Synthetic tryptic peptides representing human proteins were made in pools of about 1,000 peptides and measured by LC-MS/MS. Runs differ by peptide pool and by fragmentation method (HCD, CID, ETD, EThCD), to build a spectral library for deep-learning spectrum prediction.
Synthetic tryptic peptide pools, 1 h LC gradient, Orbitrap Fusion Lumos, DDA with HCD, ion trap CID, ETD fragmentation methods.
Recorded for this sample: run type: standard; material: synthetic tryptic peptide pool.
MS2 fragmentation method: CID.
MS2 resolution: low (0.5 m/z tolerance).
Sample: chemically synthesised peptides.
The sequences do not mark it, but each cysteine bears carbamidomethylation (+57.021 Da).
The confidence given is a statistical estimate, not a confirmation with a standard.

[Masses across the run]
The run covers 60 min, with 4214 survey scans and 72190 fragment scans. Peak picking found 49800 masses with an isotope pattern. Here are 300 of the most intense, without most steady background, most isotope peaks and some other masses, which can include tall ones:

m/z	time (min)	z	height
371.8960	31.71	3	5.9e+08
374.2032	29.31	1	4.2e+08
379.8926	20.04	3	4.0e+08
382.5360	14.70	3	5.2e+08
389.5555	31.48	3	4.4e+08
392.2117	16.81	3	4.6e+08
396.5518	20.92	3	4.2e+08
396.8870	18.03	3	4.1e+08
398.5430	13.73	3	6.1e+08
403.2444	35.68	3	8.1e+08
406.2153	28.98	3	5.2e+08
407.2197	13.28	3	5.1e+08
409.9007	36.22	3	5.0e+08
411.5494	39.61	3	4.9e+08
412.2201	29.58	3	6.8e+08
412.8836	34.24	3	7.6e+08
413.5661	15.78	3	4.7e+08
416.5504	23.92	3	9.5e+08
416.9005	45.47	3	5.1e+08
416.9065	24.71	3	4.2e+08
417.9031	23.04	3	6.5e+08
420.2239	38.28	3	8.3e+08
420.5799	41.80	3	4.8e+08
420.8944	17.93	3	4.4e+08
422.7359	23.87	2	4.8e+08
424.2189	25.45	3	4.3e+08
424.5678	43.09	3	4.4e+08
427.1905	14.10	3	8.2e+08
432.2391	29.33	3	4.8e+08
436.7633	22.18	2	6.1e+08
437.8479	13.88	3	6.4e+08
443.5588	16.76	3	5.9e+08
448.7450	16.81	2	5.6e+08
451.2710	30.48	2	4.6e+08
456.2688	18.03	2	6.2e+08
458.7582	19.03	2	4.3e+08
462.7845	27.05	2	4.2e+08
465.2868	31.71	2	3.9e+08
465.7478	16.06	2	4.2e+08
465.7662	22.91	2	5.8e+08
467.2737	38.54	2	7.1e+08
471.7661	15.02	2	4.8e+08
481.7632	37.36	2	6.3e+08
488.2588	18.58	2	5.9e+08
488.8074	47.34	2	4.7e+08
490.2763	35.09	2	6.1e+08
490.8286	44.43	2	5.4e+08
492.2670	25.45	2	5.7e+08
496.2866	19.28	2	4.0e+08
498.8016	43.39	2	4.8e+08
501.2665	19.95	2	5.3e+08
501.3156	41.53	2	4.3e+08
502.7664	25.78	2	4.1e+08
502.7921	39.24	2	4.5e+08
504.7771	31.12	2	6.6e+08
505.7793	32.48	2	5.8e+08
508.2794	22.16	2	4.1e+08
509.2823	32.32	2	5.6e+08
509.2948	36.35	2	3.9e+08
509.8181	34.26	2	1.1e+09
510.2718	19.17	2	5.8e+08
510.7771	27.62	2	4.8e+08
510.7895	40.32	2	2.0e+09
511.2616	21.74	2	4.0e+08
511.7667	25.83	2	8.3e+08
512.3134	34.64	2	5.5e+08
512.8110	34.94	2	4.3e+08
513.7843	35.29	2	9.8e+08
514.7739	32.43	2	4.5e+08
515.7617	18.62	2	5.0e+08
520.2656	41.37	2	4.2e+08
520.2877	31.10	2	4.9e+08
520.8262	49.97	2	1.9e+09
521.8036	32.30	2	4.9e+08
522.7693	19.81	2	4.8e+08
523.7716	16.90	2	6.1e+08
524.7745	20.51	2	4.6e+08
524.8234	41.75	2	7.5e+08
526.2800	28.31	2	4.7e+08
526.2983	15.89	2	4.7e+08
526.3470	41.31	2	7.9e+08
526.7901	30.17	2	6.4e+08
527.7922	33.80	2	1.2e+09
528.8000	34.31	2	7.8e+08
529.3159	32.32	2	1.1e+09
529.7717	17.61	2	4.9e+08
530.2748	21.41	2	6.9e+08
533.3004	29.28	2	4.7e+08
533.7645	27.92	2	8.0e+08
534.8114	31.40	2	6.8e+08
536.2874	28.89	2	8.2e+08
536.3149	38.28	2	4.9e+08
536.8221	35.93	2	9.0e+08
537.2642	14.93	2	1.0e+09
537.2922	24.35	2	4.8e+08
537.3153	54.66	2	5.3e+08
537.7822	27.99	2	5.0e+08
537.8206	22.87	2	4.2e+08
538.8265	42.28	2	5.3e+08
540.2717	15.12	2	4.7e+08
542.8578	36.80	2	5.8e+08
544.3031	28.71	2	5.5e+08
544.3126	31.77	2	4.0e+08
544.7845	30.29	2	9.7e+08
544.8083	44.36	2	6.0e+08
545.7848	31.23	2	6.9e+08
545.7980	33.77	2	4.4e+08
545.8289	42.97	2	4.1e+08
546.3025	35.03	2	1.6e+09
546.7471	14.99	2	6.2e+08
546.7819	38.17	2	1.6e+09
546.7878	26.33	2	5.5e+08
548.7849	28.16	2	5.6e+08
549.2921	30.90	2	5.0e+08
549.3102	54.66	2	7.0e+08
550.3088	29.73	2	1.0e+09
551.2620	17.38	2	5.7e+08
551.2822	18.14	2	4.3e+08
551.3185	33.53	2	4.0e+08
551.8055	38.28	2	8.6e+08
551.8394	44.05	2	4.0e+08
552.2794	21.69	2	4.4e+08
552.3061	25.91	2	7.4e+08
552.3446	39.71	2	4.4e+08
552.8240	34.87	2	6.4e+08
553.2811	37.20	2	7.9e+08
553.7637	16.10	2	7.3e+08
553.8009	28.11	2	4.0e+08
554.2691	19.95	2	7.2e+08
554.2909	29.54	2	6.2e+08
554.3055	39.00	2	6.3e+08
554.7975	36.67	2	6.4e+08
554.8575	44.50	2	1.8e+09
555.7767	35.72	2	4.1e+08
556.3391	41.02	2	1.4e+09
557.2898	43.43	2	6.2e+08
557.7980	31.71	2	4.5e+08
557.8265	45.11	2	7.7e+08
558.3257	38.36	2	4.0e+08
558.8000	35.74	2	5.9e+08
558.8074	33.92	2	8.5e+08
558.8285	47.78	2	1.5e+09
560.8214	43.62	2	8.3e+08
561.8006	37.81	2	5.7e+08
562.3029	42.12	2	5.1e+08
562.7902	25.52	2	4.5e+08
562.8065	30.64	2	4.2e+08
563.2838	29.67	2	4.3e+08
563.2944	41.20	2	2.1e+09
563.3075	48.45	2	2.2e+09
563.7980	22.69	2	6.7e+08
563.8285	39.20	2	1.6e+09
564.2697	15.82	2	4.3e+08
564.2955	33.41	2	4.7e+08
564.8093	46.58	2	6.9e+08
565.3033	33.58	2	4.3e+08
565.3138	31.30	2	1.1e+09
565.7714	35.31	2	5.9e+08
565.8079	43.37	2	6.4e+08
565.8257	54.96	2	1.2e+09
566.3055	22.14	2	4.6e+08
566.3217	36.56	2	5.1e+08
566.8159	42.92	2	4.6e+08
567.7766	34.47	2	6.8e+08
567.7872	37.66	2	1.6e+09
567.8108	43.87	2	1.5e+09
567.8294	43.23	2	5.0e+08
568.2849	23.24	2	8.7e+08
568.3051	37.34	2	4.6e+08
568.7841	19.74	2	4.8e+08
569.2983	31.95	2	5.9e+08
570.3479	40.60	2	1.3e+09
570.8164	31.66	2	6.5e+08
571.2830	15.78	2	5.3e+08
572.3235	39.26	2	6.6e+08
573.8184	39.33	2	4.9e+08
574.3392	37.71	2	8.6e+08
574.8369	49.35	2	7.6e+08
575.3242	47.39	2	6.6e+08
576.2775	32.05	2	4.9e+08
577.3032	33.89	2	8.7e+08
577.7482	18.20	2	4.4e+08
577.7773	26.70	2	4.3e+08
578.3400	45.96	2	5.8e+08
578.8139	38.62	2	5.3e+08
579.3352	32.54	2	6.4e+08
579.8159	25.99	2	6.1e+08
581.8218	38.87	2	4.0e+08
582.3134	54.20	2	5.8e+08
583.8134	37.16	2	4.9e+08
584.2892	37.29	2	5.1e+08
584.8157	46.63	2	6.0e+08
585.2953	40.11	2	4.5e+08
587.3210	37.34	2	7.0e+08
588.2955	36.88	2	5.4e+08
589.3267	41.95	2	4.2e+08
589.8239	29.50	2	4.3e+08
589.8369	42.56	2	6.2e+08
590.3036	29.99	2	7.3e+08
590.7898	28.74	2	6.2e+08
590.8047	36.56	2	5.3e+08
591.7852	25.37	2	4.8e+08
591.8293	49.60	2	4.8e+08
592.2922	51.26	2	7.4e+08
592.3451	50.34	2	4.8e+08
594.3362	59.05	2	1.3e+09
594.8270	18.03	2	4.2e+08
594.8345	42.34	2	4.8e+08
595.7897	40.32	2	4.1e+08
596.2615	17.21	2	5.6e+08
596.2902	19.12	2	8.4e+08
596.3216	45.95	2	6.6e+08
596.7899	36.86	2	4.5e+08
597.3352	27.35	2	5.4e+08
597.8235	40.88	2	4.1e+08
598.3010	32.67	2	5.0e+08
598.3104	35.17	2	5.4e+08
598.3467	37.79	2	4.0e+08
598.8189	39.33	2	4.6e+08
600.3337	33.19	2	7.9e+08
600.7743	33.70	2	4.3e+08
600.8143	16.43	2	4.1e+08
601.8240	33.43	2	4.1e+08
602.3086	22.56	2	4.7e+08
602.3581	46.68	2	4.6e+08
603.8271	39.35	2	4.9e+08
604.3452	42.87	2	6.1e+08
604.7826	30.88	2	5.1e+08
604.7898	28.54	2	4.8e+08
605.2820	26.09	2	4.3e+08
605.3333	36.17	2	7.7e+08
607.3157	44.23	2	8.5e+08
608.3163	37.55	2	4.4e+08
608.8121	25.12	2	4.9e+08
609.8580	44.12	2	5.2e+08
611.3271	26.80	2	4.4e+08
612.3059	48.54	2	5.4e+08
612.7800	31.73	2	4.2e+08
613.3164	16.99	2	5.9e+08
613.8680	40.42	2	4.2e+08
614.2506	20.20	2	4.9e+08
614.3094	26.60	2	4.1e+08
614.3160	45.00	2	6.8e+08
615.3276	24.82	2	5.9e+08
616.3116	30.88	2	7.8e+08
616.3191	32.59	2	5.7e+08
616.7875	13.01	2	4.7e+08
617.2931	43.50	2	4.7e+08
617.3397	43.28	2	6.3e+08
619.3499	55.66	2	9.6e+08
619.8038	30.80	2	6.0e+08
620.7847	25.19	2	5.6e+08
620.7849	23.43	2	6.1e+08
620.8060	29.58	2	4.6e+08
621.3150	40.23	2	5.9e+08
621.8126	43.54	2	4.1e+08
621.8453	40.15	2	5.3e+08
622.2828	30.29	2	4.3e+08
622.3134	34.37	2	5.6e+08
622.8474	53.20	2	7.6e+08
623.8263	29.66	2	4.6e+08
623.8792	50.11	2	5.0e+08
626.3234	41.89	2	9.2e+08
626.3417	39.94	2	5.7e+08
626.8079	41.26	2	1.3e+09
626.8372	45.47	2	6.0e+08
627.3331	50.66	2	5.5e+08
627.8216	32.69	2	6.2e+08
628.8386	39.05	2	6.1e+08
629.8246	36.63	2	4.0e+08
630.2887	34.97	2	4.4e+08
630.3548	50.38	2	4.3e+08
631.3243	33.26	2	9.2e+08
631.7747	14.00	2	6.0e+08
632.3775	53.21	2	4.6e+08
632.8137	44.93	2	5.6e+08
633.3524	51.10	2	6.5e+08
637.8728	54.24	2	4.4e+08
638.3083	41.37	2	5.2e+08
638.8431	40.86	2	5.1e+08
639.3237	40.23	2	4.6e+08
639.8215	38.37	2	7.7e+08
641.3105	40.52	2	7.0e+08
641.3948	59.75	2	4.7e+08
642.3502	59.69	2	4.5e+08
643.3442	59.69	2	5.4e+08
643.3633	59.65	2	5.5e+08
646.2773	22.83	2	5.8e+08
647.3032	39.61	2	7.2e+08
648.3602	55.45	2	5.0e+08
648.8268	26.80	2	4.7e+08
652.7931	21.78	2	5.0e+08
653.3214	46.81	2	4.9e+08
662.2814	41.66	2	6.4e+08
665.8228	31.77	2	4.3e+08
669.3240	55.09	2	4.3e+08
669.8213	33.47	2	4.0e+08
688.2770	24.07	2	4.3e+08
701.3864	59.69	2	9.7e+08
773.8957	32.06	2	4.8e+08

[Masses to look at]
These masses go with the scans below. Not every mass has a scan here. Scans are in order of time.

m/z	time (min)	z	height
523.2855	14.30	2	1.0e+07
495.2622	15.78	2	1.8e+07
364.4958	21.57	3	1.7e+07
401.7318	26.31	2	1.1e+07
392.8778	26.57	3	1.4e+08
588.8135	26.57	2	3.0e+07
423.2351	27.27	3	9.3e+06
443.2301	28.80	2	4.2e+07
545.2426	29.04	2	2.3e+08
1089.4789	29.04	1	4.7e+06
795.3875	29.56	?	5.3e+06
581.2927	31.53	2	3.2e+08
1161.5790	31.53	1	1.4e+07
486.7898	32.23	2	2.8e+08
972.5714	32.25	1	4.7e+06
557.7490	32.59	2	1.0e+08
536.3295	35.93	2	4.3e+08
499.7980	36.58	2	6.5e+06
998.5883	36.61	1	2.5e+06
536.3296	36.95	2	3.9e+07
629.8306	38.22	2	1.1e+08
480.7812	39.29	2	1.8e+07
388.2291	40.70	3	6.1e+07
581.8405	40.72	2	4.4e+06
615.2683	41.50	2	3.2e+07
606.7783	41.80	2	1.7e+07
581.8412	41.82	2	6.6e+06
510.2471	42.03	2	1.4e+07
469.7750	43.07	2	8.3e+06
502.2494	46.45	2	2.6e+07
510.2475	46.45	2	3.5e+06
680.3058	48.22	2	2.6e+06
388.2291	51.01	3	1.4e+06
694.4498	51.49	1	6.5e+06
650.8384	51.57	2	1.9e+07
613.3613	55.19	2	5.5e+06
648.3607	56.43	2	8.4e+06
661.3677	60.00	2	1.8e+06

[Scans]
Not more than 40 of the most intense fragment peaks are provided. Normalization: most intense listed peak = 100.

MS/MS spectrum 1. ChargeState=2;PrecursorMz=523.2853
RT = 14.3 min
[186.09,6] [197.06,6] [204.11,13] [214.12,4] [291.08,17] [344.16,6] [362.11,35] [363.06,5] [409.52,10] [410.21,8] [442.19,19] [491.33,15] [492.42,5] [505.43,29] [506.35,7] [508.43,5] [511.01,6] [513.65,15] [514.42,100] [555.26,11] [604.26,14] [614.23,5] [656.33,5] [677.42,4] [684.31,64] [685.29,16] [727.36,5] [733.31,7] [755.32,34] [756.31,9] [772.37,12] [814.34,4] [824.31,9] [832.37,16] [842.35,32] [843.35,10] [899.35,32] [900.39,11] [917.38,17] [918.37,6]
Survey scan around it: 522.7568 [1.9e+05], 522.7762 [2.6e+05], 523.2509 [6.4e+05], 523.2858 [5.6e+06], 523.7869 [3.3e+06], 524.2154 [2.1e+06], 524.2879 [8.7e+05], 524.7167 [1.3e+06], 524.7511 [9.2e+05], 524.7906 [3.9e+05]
Putative IDs:
  GRVEIEASGK (prob. 99%)
Fragment annotation: 197.06 = b2-NH3, 204.11 = y2, 214.12 = b2, 291.08 = y3, 344.16 = y4-H2O, 362.11 = y4, 363.06 = y4 13C, 442.19 = b4, 491.33 = y5, 492.42 = y5 13C, 514.42 = p-H2O++, 555.26 = b5, 604.26 = y6, 656.33 = a6, 684.31 = b6, 685.29 = b6 13C, 727.36 = a7, 733.31 = y7, 755.32 = b7, 756.31 = b7 13C, 824.31 = b8-H2O, 832.37 = y8, 842.35 = b8, 843.35 = b8 13C, 899.35 = b9, 900.39 = b9 13C

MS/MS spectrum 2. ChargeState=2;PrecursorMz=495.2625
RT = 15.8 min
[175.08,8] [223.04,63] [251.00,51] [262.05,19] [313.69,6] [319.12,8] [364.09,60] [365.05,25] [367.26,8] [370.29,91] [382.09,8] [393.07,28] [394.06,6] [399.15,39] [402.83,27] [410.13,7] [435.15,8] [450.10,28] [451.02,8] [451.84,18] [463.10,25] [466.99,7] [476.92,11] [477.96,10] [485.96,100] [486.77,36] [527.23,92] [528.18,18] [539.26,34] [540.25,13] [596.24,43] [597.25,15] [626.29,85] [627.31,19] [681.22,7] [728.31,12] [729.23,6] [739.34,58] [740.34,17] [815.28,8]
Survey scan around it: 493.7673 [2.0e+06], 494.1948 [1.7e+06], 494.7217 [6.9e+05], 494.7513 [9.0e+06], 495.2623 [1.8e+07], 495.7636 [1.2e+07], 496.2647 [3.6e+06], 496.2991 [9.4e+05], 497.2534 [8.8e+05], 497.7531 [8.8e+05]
Putative IDs:
  SYLVQHSR (prob. 99%)
Fragment annotation: 175.08 = y1, 223.04 = a2, 251.00 = b2, 262.05 = y2, 313.69 = y5++, 364.09 = b3, 370.29 = y6++, 382.09 = y3-NH3, 399.15 = y3, 435.15 = a4, 451.84 = y7++, 463.10 = b4, 485.96 = p-H2O++, 527.23 = y4, 528.18 = y4 13C, 626.29 = y5, 627.31 = y5 13C, 728.31 = b6, 729.23 = b6 13C, 739.34 = y6, 740.34 = y6 13C, 815.28 = b7

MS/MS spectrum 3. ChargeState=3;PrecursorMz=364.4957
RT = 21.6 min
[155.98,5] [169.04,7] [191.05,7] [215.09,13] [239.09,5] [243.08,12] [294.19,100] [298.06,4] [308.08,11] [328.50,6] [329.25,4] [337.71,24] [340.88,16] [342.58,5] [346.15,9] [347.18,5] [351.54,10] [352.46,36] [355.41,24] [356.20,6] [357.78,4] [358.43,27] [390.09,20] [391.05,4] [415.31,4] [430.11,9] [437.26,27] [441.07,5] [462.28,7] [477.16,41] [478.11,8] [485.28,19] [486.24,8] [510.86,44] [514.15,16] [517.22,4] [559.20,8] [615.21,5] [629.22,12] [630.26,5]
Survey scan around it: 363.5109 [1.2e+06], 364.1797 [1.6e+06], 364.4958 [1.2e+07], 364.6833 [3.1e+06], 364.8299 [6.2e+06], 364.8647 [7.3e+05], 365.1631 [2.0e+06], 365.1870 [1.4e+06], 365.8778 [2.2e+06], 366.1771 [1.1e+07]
Putative IDs:
  AFHCVSSFH (prob. 99%)
Fragment annotation: 155.98 = y1, 191.05 = a2, 239.09 = y4++, 308.08 = b5++, 340.88 = y8+++, 351.54 = b6++, 390.09 = y3, 391.05 = y3 13C, 437.26 = y7++, 477.16 = y4, 478.11 = y4 13C, 510.86 = y8++, 615.21 = b5

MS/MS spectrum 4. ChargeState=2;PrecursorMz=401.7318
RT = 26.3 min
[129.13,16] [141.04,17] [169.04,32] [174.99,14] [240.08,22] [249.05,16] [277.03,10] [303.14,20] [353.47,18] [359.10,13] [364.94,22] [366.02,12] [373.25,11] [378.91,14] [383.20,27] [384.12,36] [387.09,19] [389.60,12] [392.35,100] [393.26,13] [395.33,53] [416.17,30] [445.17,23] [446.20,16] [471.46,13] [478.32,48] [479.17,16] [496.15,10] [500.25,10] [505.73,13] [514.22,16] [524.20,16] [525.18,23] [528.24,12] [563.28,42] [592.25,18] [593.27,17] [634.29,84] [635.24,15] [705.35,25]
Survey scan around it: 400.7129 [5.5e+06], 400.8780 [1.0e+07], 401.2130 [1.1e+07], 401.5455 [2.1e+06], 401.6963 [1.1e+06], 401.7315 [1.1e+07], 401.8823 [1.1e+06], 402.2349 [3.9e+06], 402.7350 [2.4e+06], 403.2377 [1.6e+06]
Putative IDs:
  PAAFLAGR (prob. 99%)
Fragment annotation: 141.04 = a2, 169.04 = b2, 174.99 = y1, 240.08 = b3, 303.14 = y3, 387.09 = b4, 392.35 = p-H2O++, 416.17 = y4, 500.25 = b5, 563.28 = y5, 634.29 = y6, 635.24 = y6 13C, 705.35 = y7

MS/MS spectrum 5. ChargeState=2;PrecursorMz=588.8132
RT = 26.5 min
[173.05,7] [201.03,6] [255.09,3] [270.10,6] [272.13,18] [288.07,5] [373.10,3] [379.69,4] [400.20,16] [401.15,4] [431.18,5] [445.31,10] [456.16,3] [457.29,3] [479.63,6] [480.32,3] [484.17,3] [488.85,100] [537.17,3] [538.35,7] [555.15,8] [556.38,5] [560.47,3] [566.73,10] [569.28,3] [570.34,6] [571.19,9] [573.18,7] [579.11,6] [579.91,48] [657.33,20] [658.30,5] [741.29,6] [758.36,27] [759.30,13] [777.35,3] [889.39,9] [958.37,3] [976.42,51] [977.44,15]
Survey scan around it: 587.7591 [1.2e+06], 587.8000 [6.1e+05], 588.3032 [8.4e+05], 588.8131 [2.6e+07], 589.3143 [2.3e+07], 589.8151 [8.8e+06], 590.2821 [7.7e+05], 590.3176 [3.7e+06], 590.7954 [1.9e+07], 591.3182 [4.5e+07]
Putative IDs:
  TVSMTAWKPR (prob. 99%)
Fragment annotation: 173.05 = a2, 201.03 = b2, 255.09 = y2-NH3, 270.10 = b3-H2O, 272.13 = y2, 288.07 = b3, 379.69 = y6++, 400.20 = y3, 445.31 = y7++, 488.85 = y8++, 538.35 = y9++, 569.28 = y4-NH3, 573.18 = b6-H2O, 579.91 = p-H2O++, 657.33 = y5, 658.30 = y5 13C, 741.29 = y6-NH3, 758.36 = y6, 777.35 = b7, 889.39 = y7, 958.37 = y8-H2O, 976.42 = y8, 977.44 = y8 13C

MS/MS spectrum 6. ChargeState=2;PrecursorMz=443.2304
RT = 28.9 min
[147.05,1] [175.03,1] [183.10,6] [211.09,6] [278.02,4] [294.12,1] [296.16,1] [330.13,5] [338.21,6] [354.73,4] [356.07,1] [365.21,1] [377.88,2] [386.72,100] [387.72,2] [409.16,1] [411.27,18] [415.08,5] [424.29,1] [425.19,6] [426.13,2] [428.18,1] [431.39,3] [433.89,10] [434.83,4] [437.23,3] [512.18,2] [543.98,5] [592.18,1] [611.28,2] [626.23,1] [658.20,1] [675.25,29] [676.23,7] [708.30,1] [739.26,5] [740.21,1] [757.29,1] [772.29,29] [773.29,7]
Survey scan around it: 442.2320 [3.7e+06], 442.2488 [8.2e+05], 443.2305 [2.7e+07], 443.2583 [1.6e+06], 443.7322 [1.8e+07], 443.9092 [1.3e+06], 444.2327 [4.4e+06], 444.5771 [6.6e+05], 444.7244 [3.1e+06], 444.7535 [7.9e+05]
Putative IDs:
  IPYM[Oxidation]AFK (prob. 99%)
Fragment annotation: 147.05 = y1, 183.10 = a2, 211.09 = b2, 294.12 = y2, 338.21 = y5++, 386.72 = y6++, 433.89 = p-H2O++, 512.18 = y4, 592.18 = b5, 675.25 = y5, 676.23 = y5 13C, 739.26 = b6, 740.21 = b6 13C, 772.29 = y6, 773.29 = y6 13C

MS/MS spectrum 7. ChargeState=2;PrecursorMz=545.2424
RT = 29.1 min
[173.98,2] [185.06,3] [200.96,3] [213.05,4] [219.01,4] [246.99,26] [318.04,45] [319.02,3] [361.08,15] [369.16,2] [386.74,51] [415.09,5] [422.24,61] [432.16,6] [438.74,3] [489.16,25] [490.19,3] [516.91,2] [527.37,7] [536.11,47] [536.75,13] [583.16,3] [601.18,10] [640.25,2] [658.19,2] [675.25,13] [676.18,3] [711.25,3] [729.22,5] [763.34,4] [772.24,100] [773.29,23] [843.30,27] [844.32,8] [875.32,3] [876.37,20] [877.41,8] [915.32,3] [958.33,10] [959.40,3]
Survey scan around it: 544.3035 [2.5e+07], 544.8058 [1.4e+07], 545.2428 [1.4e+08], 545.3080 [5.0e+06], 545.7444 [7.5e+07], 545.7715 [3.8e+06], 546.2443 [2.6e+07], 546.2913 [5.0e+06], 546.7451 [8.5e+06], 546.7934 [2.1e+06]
Putative IDs:
  MDAPWGAGER (prob. 99%)
Fragment annotation: 219.01 = a2, 246.99 = b2, 318.04 = b3, 361.08 = y3, 386.74 = y7++, 422.24 = y8++, 432.16 = y4, 489.16 = y5, 490.19 = y5 13C, 536.11 = p-H2O++, 583.16 = b5-H2O, 601.18 = b5, 640.25 = b6-H2O, 675.25 = y6, 676.18 = y6 13C, 711.25 = b7-H2O, 729.22 = b7, 772.24 = y7, 773.29 = y7 13C, 843.30 = y8, 844.32 = y8 13C, 915.32 = b9, 958.33 = y9, 959.40 = y9 13C

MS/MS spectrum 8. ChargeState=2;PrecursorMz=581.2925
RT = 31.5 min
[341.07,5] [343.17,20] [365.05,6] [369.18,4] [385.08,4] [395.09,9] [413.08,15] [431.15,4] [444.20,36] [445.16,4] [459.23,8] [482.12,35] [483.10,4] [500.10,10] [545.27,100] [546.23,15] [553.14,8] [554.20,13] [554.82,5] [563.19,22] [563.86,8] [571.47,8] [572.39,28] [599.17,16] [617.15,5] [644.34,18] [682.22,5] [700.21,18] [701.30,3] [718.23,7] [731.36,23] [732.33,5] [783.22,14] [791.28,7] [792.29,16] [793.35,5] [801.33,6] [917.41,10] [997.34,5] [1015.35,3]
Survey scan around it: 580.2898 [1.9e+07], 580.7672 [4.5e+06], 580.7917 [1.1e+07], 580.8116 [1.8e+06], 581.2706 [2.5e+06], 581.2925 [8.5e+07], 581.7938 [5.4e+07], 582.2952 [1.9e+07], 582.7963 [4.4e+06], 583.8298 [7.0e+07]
Putative IDs:
  EDWSVTTPVK (prob. 99%)
Fragment annotation: 343.17 = y3, 413.08 = b3-H2O, 431.15 = b3, 444.20 = y4, 445.16 = y4 13C, 459.23 = y8++, 500.10 = b4-H2O, 545.27 = y5, 546.23 = y5 13C, 572.39 = p-H2O++, 599.17 = b5-H2O, 617.15 = b5, 644.34 = y6, 700.21 = b6-H2O, 701.30 = b6-H2O 13C, 718.23 = b6, 731.36 = y7, 732.33 = y7 13C, 791.28 = a7, 801.33 = b7-H2O, 917.41 = y8, 997.34 = b9-H2O

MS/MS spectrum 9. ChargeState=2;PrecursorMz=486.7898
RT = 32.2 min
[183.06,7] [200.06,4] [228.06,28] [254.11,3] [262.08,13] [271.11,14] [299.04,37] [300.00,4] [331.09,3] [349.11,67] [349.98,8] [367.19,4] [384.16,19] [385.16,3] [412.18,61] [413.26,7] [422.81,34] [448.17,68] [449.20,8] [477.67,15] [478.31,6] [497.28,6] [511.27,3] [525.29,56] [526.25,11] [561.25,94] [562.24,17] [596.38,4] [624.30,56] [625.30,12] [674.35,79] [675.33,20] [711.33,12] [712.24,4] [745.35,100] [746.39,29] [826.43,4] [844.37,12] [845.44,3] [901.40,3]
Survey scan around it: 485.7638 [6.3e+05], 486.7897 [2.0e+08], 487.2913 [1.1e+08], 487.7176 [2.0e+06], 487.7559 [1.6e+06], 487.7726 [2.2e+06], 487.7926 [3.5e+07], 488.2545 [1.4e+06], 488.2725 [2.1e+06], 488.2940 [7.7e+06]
Putative IDs:
  AGVAILVSDK (prob. 99%)
Fragment annotation: 200.06 = a3, 228.06 = b3, 262.08 = y2, 271.11 = a4, 299.04 = b4, 331.09 = y3-H2O, 349.11 = y3, 384.16 = a5, 412.18 = b5, 413.26 = b5 13C, 422.81 = y8++, 448.17 = y4, 449.20 = y4 13C, 477.67 = p-H2O++, 497.28 = a6, 525.29 = b6, 526.25 = b6 13C, 561.25 = y5, 562.24 = y5 13C, 596.38 = a7, 624.30 = b7, 625.30 = b7 13C, 674.35 = y6, 675.33 = y6 13C, 711.33 = b8, 712.24 = b8 13C, 745.35 = y7, 746.39 = y7 13C, 844.37 = y8, 845.44 = y8 13C, 901.40 = y9

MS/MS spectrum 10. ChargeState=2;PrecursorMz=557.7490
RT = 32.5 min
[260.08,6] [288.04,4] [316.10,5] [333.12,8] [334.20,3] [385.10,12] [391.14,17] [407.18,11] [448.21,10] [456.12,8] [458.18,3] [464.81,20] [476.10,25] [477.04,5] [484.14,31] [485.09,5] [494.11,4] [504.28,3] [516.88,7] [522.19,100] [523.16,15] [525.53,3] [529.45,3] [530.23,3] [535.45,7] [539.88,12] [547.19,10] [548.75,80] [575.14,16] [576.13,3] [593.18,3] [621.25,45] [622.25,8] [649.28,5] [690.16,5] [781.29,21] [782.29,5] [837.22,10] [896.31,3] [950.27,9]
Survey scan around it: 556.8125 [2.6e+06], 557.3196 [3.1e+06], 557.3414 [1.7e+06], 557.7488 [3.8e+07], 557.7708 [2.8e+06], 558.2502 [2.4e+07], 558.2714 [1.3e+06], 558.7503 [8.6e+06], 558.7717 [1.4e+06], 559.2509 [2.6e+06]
Putative IDs:
  EGFCVDM[Oxidation]LK (prob. 99%)
Fragment annotation: 260.08 = y2, 316.10 = b3-H2O, 391.14 = y6++, 407.18 = y3, 464.81 = y7++, 476.10 = b4-H2O, 477.04 = b4-H2O 13C, 484.14 = y8-H2O++, 494.11 = b4, 504.28 = y4-H2O, 522.19 = y4, 523.16 = y4 13C, 548.75 = p-H2O++, 575.14 = b5-H2O, 576.13 = b5-H2O 13C, 593.18 = b5, 621.25 = y5, 622.25 = y5 13C, 690.16 = b6-H2O, 781.29 = y6, 782.29 = y6 13C, 837.22 = b7-H2O, 950.27 = b8-H2O

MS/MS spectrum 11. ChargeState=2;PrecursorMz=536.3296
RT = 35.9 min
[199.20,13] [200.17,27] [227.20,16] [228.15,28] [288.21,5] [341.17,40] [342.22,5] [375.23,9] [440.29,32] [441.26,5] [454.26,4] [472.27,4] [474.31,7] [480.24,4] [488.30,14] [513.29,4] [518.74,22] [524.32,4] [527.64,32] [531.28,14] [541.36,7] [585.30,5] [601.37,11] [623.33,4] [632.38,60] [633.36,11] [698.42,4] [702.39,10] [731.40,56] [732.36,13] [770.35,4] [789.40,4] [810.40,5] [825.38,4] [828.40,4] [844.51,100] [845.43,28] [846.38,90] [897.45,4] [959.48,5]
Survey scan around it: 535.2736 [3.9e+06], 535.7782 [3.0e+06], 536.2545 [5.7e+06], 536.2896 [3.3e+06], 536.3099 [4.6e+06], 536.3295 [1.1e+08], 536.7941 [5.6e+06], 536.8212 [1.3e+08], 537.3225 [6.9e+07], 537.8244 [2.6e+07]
Putative IDs:
  NILVTGSVIR (prob. 99%)
Fragment annotation: 200.17 = a2, 228.15 = b2, 288.21 = y2, 341.17 = b3, 440.29 = b4, 441.26 = b4 13C, 474.31 = y4, 513.29 = y5-H2O, 524.32 = b5-NH3, 527.64 = p-H2O++, 531.28 = y5, 541.36 = b5, 632.38 = y6, 633.36 = y6 13C, 731.40 = y7, 732.36 = y7 13C, 844.51 = y8, 845.43 = y8 13C, 897.45 = b9

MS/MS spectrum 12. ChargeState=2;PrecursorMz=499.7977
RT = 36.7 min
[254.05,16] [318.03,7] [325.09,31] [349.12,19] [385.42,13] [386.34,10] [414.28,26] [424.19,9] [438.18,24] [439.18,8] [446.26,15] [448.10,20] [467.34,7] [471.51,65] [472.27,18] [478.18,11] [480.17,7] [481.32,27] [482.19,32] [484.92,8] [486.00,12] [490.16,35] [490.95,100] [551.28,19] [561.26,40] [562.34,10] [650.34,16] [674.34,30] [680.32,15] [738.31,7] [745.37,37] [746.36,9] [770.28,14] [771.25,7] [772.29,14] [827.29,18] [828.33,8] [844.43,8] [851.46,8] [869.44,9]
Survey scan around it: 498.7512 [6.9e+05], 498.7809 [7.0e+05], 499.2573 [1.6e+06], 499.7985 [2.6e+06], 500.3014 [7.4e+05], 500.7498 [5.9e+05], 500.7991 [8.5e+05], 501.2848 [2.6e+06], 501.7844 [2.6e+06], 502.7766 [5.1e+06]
Relative to scan 9, the neutral mass is about 26.02 Da heavier. The peaks in common include scan 9's y3, y4, y5, y6, y7 and y8. Shifted by that mass: scan 9's b3 to 254.05, b4 to 325.09, b5 to 438.18, b6 to 551.28, b7 to 650.34.
Putative IDs:
  [Delta:H(2)C(2)]-AGVAILVSDK (prob. 85%)
  another sequence or form (prob. 15%)
Fragment annotation: 254.05 = b3, 325.09 = b4, 349.12 = y3, 438.18 = b5, 439.18 = b5 13C, 448.10 = y4, 490.95 = p-H2O++, 551.28 = b6, 561.26 = y5, 562.34 = y5 13C, 650.34 = b7, 674.34 = y6, 745.37 = y7, 746.36 = y7 13C, 844.43 = y8

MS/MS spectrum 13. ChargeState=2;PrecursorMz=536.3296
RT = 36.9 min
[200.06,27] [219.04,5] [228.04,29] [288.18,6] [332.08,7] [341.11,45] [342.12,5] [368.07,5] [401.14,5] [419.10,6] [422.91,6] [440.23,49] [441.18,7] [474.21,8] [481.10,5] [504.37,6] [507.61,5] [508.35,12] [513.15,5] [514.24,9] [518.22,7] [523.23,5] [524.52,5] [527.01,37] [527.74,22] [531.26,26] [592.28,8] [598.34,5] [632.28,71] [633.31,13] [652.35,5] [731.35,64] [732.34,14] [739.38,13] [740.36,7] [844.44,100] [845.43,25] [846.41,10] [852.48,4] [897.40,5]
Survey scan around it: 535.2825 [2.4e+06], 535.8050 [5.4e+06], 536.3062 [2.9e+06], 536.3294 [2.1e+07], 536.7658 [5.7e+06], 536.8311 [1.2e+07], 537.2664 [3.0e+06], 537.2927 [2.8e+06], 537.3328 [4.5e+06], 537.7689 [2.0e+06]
The same precursor as scan 11. Shared peaks include that scan's b4, b9, y2, y4, y5, y6, y7 and y8.
Putative IDs:
  NILVTGSVIR (prob. 99%)
Fragment annotation: 200.06 = a2, 228.04 = b2, 288.18 = y2, 341.11 = b3, 422.91 = y8++, 440.23 = b4, 441.18 = b4 13C, 474.21 = y4, 514.24 = y5-NH3, 523.23 = b5-H2O, 527.01 = p-H2O++, 531.26 = y5, 598.34 = b6, 632.28 = y6, 633.31 = y6 13C, 731.35 = y7, 732.34 = y7 13C, 844.44 = y8, 845.43 = y8 13C, 897.40 = b9

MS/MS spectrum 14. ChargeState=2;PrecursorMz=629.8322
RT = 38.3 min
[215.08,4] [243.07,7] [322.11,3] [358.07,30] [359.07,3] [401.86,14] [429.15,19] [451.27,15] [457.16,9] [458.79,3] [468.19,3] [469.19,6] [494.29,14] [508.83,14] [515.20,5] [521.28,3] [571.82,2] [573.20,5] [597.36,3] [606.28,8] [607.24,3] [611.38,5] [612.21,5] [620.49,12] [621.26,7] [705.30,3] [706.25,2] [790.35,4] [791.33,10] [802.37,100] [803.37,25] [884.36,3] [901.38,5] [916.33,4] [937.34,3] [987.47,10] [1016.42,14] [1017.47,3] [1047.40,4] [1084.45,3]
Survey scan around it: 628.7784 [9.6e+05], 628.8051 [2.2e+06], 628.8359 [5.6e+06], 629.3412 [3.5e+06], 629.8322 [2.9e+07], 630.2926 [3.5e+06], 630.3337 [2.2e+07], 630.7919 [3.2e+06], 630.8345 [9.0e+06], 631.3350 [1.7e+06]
Putative IDs:
  LEDVPVHFFR (prob. 99%)
Fragment annotation: 215.08 = a2, 243.07 = b2, 322.11 = y2, 358.07 = b3, 359.07 = b3 13C, 401.86 = y6++, 429.15 = a4, 451.27 = y7++ or y3-H2O, 457.16 = b4, 469.19 = y3, 508.83 = y8++, 573.20 = y9++, 606.28 = y4, 607.24 = y4 13C, 620.49 = p-H2O++, 705.30 = y5, 790.35 = b7, 802.37 = y6, 803.37 = y6 13C, 884.36 = y7-NH3, 901.38 = y7, 937.34 = b8, 1016.42 = y8, 1017.47 = y8 13C, 1084.45 = b9

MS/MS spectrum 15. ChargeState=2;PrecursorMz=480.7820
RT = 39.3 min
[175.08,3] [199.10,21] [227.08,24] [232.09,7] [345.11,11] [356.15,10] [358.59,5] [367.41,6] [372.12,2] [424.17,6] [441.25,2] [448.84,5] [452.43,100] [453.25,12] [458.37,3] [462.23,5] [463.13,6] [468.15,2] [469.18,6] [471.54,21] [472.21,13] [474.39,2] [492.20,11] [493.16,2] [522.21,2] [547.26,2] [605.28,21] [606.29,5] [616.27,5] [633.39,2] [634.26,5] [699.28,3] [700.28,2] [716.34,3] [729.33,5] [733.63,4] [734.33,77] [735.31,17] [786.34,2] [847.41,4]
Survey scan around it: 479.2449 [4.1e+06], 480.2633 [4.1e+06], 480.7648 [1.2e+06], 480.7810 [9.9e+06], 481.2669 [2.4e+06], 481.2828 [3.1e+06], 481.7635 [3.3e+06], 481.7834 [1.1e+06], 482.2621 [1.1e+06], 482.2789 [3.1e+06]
Putative IDs:
  LLELM[Oxidation]IGR (prob. 99%)
Fragment annotation: 175.08 = y1, 199.10 = a2, 227.08 = b2, 232.09 = y2, 345.11 = y3, 356.15 = b3, 424.17 = y7++, 441.25 = a4, 469.18 = b4, 471.54 = p-H2O++, 492.20 = y4, 493.16 = y4 13C, 605.28 = y5, 606.29 = y5 13C, 616.27 = b5, 716.34 = y6-H2O, 729.33 = b6, 734.33 = y6, 735.31 = y6 13C, 786.34 = b7, 847.41 = y7

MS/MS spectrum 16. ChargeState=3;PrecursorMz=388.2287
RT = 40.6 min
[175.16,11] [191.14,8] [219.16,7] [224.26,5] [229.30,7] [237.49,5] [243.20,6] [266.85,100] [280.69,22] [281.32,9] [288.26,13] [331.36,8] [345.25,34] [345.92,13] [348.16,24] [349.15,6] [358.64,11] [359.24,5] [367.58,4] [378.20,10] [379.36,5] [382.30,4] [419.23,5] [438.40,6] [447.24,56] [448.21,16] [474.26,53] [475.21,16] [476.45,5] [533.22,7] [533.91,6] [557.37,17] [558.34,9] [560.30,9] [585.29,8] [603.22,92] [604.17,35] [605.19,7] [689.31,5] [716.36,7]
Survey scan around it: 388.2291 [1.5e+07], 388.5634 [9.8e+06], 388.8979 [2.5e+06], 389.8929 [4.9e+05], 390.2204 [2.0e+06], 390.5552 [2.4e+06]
Putative IDs:
  PLHVIEWLR (prob. 99%)
Fragment annotation: 175.16 = y1, 224.26 = b4++, 280.69 = b5++, 288.26 = y2, 345.25 = b6++, 348.16 = b3, 358.64 = y5++, 438.40 = b7++, 447.24 = b4, 448.21 = b4 13C, 474.26 = y3, 475.21 = y3 13C, 533.22 = y8++, 560.30 = b5, 585.29 = y4-H2O, 603.22 = y4, 604.17 = y4 13C, 689.31 = b6, 716.36 = y5

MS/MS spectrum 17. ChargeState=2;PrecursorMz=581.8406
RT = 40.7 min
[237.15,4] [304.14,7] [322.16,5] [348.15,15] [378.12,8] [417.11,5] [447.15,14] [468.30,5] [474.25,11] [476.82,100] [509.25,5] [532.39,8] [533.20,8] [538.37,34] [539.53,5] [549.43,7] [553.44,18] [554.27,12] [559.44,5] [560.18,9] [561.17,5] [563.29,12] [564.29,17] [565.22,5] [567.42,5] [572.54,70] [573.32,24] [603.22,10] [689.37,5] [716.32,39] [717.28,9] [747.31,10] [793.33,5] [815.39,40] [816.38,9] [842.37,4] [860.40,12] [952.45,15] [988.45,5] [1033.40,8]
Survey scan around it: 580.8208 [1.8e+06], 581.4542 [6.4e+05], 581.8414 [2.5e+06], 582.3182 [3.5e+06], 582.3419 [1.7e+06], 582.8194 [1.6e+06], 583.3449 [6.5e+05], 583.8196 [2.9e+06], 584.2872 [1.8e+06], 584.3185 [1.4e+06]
Same neutral mass as scan 16, in a different charge state and at about the same time. Shared peaks include scan 16's b3, b4, b5, b6, y3, y4, y5 and y8++.
Putative IDs:
  PLHVIEWLR (prob. 99%)
Fragment annotation: 348.15 = b3, 447.15 = b4, 474.25 = y3, 476.82 = y7++, 533.20 = y8++, 560.18 = b5, 572.54 = p-H2O++, 603.22 = y4, 689.37 = b6, 716.32 = y5, 717.28 = y5 13C, 815.39 = y6, 816.38 = y6 13C, 952.45 = y7, 988.45 = b8

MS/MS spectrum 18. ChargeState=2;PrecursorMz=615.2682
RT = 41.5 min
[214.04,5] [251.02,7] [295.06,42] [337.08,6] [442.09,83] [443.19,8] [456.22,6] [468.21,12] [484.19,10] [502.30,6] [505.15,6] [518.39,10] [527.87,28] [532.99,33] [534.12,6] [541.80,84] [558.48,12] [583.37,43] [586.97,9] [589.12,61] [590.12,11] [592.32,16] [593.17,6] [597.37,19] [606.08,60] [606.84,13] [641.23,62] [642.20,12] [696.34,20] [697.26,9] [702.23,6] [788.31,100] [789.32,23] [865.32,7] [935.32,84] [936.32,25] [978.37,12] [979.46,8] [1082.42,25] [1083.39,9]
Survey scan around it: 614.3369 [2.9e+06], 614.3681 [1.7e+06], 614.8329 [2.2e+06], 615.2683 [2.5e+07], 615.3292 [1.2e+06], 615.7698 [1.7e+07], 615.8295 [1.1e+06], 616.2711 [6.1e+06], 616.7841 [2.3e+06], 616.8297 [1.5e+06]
Putative IDs:
  FHQDLFFM[Oxidation]E (prob. 99%)
Fragment annotation: 295.06 = y2, 442.09 = y3, 443.19 = y3 13C, 468.21 = b7++, 541.80 = y8++ or b8++, 589.12 = y4, 590.12 = y4 13C, 606.08 = p-H2O++, 641.23 = b5, 642.20 = b5 13C, 702.23 = y5, 788.31 = b6, 789.32 = b6 13C, 935.32 = b7, 936.32 = b7 13C, 1082.42 = y8 or b8

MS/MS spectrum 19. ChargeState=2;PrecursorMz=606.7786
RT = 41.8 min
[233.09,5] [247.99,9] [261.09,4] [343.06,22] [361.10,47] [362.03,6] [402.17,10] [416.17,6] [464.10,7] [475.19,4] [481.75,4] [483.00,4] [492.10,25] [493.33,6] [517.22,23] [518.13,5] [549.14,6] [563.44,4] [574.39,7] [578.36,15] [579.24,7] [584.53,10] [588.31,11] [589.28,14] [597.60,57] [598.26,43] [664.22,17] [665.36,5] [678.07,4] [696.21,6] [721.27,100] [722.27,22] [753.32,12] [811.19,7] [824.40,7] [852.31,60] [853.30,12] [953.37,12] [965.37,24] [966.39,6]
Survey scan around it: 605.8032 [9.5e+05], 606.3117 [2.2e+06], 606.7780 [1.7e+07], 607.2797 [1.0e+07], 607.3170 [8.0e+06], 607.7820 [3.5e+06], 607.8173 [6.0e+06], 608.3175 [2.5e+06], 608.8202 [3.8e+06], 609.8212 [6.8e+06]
Putative IDs:
  CSLMGFDLNR (prob. 99%)
Fragment annotation: 247.99 = b2, 343.06 = b3-H2O, 361.10 = b3, 362.03 = b3 13C, 402.17 = y3, 464.10 = a4, 492.10 = b4, 517.22 = y4, 518.13 = y4 13C, 549.14 = b5, 597.60 = p-H2O++, 664.22 = y5, 665.36 = y5 13C, 696.21 = b6, 721.27 = y6, 722.27 = y6 13C, 811.19 = b7, 852.31 = y7, 853.30 = y7 13C, 965.37 = y8, 966.39 = y8 13C

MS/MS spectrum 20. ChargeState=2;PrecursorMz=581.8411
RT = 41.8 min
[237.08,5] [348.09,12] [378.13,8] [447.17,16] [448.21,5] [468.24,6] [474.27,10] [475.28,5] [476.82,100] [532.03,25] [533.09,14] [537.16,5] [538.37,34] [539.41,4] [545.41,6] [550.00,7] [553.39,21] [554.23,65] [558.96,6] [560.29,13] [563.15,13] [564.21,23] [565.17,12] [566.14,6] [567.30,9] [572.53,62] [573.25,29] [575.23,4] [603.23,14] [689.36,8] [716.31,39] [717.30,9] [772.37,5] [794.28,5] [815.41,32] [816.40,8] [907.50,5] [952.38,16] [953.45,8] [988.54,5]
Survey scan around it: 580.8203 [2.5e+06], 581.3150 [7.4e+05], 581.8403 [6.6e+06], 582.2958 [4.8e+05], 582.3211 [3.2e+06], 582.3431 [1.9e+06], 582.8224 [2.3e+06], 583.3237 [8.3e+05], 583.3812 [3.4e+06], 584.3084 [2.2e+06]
The same precursor as scan 17. Shared peaks include scan 17's b6, b8, y3, y4, y5, y6, y7 and y7++.
Putative IDs:
  PLHVIEWLR (prob. 99%)
Fragment annotation: 348.09 = b3, 447.17 = b4, 448.21 = b4 13C, 474.27 = y3, 476.82 = y7++, 560.29 = b5, 572.53 = p-H2O++, 603.23 = y4, 689.36 = b6, 716.31 = y5, 717.30 = y5 13C, 815.41 = y6, 816.40 = y6 13C, 952.38 = y7, 953.45 = y7 13C, 988.54 = b8

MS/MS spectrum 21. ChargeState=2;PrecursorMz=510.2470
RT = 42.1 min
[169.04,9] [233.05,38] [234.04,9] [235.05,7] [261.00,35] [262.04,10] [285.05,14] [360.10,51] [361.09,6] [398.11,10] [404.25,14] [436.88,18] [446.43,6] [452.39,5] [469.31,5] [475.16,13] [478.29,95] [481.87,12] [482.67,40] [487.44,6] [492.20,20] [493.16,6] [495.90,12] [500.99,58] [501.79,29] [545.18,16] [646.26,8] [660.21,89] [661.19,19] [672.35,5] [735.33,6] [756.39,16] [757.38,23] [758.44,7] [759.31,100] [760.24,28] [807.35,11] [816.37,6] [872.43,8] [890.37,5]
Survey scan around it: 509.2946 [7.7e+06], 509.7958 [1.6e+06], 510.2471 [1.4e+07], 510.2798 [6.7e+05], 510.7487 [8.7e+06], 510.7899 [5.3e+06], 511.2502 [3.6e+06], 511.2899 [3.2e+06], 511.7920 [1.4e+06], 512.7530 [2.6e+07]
Putative IDs:
  M[Oxidation]LVDFLHE (prob. 99%)
Fragment annotation: 233.05 = a2, 261.00 = b2, 285.05 = y2, 360.10 = b3, 361.09 = b3 13C, 398.11 = y3, 436.88 = y7++ or b7++, 475.16 = b4, 500.99 = p-H2O++, 545.18 = y4, 660.21 = y5, 661.19 = y5 13C, 735.33 = b6, 759.31 = y6, 760.24 = y6 13C, 872.43 = y7 or b7

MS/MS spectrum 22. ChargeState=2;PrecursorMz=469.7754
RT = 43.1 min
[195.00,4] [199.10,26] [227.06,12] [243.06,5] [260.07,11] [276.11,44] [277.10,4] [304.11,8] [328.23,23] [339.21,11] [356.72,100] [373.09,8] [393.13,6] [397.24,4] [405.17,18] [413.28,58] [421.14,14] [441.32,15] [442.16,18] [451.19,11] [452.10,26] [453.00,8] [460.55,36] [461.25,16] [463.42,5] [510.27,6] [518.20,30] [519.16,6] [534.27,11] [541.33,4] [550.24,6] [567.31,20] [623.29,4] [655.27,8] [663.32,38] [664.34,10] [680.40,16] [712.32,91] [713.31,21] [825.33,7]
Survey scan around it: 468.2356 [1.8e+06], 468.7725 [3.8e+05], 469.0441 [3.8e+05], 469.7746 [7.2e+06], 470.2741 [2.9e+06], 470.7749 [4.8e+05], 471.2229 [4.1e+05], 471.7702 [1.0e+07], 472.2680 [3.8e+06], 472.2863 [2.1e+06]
Putative IDs:
  ILGHLETR (prob. 99%)
Fragment annotation: 199.10 = a2, 227.06 = b2, 260.07 = y4++, 276.11 = y2, 328.23 = y5++, 356.72 = y6++, 393.13 = a4, 405.17 = y3, 413.28 = y7++, 421.14 = b4, 460.55 = p-H2O++, 518.20 = y4, 519.16 = y4 13C, 534.27 = b5, 655.27 = y5, 663.32 = b6, 664.34 = b6 13C, 712.32 = y6, 713.31 = y6 13C, 825.33 = y7

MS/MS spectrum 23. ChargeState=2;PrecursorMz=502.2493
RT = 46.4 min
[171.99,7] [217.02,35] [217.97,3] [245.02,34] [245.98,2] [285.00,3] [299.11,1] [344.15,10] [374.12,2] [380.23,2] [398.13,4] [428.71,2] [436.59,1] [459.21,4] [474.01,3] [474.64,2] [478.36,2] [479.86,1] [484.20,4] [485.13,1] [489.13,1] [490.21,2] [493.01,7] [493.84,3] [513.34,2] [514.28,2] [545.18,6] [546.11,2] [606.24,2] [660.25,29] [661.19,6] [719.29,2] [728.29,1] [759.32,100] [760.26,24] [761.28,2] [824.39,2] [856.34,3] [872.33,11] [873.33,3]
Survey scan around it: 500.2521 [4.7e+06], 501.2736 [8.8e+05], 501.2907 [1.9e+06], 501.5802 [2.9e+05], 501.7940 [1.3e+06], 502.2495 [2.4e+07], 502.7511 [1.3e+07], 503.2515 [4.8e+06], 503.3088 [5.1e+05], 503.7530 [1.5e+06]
Relative to scan 21, the neutral mass is about 16.00 Da lighter. Recurring here: that scan's y2, y3, y4, y5 and y6. Moved by the same mass: that scan's b2 to 245.02, b3 to 344.15, b4 to 459.21, b6 to 719.29.
Putative IDs:
  MLVDFLHE (prob. 99%)
Fragment annotation: 217.02 = a2, 245.02 = b2, 285.00 = y2, 344.15 = b3, 398.13 = y3, 428.71 = b7++, 459.21 = b4, 545.18 = y4, 546.11 = y4 13C, 606.24 = b5, 660.25 = y5, 661.19 = y5 13C, 719.29 = b6, 759.32 = y6, 760.26 = y6 13C, 856.34 = b7, 872.33 = y7, 873.33 = y7 13C

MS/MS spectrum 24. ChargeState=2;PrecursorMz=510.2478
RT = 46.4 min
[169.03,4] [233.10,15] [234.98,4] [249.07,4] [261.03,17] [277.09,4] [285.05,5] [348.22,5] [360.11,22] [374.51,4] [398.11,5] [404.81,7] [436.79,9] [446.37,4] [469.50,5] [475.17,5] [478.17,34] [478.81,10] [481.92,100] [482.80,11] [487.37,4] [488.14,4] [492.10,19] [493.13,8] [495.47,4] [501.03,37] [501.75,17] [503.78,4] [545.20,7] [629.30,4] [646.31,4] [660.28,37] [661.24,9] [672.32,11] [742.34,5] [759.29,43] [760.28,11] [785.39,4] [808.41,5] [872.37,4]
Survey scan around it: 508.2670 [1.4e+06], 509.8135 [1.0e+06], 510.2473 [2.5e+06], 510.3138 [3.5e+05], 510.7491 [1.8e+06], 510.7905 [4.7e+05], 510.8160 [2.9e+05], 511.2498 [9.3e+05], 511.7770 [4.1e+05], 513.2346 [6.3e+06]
Same precursor as scan 21, but 4 min later. The peaks in common include that scan's b2, b3, b4, y2, y3, y4, y5 and y6.
Putative IDs:
  M[Oxidation]LVDFLHE (prob. 99%)
Fragment annotation: 233.10 = a2, 261.03 = b2, 285.05 = y2, 360.11 = b3, 398.11 = y3, 436.79 = y7++ or b7++, 475.17 = b4, 501.03 = p-H2O++, 545.20 = y4, 660.28 = y5, 661.24 = y5 13C, 759.29 = y6, 760.28 = y6 13C

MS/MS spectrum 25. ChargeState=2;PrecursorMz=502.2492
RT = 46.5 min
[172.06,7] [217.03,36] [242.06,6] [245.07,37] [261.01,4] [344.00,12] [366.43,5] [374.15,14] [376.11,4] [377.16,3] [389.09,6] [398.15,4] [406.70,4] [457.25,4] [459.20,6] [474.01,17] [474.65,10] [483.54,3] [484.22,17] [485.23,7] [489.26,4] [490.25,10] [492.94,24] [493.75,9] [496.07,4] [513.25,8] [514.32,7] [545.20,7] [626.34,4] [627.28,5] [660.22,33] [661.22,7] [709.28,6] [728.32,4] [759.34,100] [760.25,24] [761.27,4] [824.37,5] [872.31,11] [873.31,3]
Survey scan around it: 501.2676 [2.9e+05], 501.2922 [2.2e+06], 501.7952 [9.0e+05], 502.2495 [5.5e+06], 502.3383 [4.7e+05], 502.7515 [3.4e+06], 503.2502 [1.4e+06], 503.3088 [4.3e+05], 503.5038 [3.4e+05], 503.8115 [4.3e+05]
Same precursor as scan 23 and at about the same time. Recurring here: that scan's b2, b3, b4, y3, y4, y5, y6 and y7.
Putative IDs:
  MLVDFLHE (prob. 99%)
Fragment annotation: 217.03 = a2, 245.07 = b2, 344.00 = b3, 398.15 = y3, 459.20 = b4, 492.94 = p-H2O++, 545.20 = y4, 660.22 = y5, 661.22 = y5 13C, 759.34 = y6, 760.25 = y6 13C, 872.31 = y7, 873.31 = y7 13C

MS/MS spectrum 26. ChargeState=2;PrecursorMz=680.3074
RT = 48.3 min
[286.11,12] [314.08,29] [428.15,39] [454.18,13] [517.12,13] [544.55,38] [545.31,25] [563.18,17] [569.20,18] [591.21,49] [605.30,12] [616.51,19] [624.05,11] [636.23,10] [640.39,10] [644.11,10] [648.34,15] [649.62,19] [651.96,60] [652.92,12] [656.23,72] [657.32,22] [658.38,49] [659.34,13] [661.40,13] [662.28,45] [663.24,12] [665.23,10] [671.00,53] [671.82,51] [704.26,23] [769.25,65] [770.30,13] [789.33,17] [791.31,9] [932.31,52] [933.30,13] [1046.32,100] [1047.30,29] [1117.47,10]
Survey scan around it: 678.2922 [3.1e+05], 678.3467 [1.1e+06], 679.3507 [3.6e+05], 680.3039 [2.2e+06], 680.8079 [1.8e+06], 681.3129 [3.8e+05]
Putative IDs:
  [Delta:H(2)C(2)]-TWNYISDFCK (prob. 85%)
  another sequence or form (prob. 15%)
Fragment annotation: 286.11 = a2, 314.08 = b2, 428.15 = b3, 454.18 = y3, 563.18 = a4, 569.20 = y4, 591.21 = b4, 656.23 = y5, 657.32 = y5 13C, 671.00 = p-H2O++, 704.26 = b5, 769.25 = y6, 770.30 = y6 13C, 791.31 = b6, 932.31 = y7, 933.30 = y7 13C, 1046.32 = y8, 1047.30 = y8 13C

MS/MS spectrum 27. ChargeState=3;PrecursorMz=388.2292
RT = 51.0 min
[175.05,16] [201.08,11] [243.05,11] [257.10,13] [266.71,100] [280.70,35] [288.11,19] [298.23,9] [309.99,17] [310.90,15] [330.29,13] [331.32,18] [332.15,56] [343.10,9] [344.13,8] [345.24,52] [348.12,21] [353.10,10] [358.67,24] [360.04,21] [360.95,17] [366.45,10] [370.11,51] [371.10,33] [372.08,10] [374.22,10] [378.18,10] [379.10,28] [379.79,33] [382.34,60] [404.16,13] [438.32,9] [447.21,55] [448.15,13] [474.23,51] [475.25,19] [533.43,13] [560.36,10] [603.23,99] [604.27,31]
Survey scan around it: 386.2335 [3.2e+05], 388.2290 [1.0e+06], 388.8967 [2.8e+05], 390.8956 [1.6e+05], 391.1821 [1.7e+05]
Same neutral mass as scan 17, at another charge, but 10 min later. The peaks in common include that scan's b3, b4, b5, y3, y4 and y8++.
Putative IDs:
  PLHVIEWLR (prob. 99%)
Fragment annotation: 175.05 = y1, 280.70 = b5++, 288.11 = y2, 345.24 = b6++, 348.12 = b3, 358.67 = y5++, 382.34 = p-H2O+++, 438.32 = b7++, 447.21 = b4, 448.15 = b4 13C, 474.23 = y3, 475.25 = y3 13C, 533.43 = y8++, 560.36 = b5, 603.23 = y4, 604.27 = y4 13C

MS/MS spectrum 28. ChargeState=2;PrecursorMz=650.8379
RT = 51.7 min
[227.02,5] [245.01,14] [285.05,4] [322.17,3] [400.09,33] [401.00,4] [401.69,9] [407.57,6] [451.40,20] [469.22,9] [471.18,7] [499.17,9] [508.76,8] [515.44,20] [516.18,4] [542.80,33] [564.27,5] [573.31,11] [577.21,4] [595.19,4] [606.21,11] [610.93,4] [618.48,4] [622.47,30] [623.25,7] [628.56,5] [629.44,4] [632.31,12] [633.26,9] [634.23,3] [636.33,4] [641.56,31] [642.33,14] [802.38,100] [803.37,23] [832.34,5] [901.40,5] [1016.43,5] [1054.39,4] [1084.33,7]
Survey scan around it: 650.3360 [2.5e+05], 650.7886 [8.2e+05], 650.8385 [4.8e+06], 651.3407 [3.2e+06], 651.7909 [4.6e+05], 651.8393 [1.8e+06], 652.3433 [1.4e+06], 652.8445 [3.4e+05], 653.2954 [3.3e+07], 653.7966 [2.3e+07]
Relative to scan 14, this peptide measures about 42.01 Da heavier. Shared peaks include that scan's y3, y4, y6, y6++, y7, y8, y8++ and y9++. Moved by the same mass: that scan's b2 to 285.05, b3 to 400.09, b4 to 499.17, b7 to 832.34.
Putative IDs:
  [Acetyl]-LEDVPVHFFR (prob. 90%)
Fragment annotation: 285.05 = b2, 322.17 = y2, 400.09 = b3, 401.00 = b3 13C, 401.69 = y6++, 451.40 = y7++, 469.22 = y3, 471.18 = a4, 499.17 = b4, 508.76 = y8++, 573.31 = y9++, 606.21 = y4, 641.56 = p-H2O++, 802.38 = y6, 803.37 = y6 13C, 832.34 = b7, 901.40 = y7, 1016.43 = y8

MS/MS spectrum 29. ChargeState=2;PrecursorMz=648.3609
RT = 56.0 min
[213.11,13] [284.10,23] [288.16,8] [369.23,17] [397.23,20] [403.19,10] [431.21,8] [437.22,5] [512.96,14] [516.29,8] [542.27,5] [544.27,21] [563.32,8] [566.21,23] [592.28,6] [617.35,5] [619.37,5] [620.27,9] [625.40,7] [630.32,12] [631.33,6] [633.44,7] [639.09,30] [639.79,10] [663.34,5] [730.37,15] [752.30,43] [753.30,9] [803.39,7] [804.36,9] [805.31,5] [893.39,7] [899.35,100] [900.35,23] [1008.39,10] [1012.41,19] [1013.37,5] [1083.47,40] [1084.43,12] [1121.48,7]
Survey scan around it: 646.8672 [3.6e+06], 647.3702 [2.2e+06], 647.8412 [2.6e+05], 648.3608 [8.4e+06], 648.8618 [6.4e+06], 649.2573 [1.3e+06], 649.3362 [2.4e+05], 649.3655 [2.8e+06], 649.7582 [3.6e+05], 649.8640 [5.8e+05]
Putative IDs:
  VLAIFWYDLR (prob. 99%)
Fragment annotation: 213.11 = b2, 284.10 = b3, 288.16 = y2, 369.23 = a4, 397.23 = b4, 403.19 = y3, 516.29 = a5, 542.27 = y8++, 544.27 = b5, 566.21 = y4, 639.09 = p-H2O++, 730.37 = b6, 752.30 = y5, 753.30 = y5 13C, 893.39 = b7, 899.35 = y6, 900.35 = y6 13C, 1008.39 = b8, 1012.41 = y7, 1013.37 = y7 13C, 1083.47 = y8, 1084.43 = y8 13C, 1121.48 = b9

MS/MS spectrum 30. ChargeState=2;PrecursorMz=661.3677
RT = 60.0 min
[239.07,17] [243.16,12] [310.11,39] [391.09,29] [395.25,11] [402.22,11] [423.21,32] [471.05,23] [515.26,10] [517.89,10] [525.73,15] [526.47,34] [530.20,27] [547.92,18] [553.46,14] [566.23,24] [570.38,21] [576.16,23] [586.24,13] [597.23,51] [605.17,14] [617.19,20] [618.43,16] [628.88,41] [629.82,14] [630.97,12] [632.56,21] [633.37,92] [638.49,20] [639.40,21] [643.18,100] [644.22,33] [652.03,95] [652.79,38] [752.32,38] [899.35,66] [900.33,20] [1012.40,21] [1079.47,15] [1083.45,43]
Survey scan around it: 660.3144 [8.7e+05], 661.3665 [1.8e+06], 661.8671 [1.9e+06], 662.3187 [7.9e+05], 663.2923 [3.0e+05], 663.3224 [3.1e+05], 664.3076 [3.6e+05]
Against scan 29, this peptide measures about 26.01 Da heavier. Recurring here: scan 29's y4, y5, y6, y7 and y8. Shifted by that mass: scan 29's b2 to 239.07, b3 to 310.11, b4 to 423.21, b5 to 570.38.
Putative IDs:
  [Delta:H(2)C(2)]-VLAIFWYDLR (prob. 55%)
  another sequence or form (prob. 45%)
Fragment annotation: 239.07 = b2, 310.11 = b3, 395.25 = a4, 423.21 = b4, 566.23 = y4, 570.38 = b5, 652.03 = p-H2O++, 752.32 = y5, 899.35 = y6, 900.33 = y6 13C, 1012.40 = y7, 1083.45 = y8

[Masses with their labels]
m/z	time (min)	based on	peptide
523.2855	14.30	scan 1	GRVEIEASGK
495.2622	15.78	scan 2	SYLVQHSR
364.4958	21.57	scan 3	AFHCVSSFH
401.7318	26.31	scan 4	PAAFLAGR
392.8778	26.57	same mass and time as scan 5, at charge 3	TVSMTAWKPR
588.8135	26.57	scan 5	TVSMTAWKPR
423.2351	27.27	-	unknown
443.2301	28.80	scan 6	IPYM[Oxidation]AFK
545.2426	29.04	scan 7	MDAPWGAGER
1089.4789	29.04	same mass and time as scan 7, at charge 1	MDAPWGAGER
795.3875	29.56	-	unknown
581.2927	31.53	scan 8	EDWSVTTPVK
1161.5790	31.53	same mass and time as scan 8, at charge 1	EDWSVTTPVK
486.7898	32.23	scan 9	AGVAILVSDK
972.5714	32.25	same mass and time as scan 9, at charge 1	AGVAILVSDK
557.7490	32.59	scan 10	EGFCVDM[Oxidation]LK
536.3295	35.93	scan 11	NILVTGSVIR
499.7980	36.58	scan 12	[Delta:H(2)C(2)]-AGVAILVSDK
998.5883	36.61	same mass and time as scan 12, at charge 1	[Delta:H(2)C(2)]-AGVAILVSDK
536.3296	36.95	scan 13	NILVTGSVIR
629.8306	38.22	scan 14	LEDVPVHFFR
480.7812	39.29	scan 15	LLELM[Oxidation]IGR
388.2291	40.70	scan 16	PLHVIEWLR
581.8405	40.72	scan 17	PLHVIEWLR
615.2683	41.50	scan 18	FHQDLFFM[Oxidation]E
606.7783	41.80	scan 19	CSLMGFDLNR
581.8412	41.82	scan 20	PLHVIEWLR
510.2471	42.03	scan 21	M[Oxidation]LVDFLHE
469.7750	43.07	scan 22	ILGHLETR
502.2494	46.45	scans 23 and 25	MLVDFLHE
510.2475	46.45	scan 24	M[Oxidation]LVDFLHE
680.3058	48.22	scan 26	[Delta:H(2)C(2)]-TWNYISDFCK
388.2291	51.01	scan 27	PLHVIEWLR
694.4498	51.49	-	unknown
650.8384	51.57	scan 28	[Acetyl]-LEDVPVHFFR
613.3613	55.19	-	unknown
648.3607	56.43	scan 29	VLAIFWYDLR
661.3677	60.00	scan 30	[Delta:H(2)C(2)]-VLAIFWYDLR (uncertain)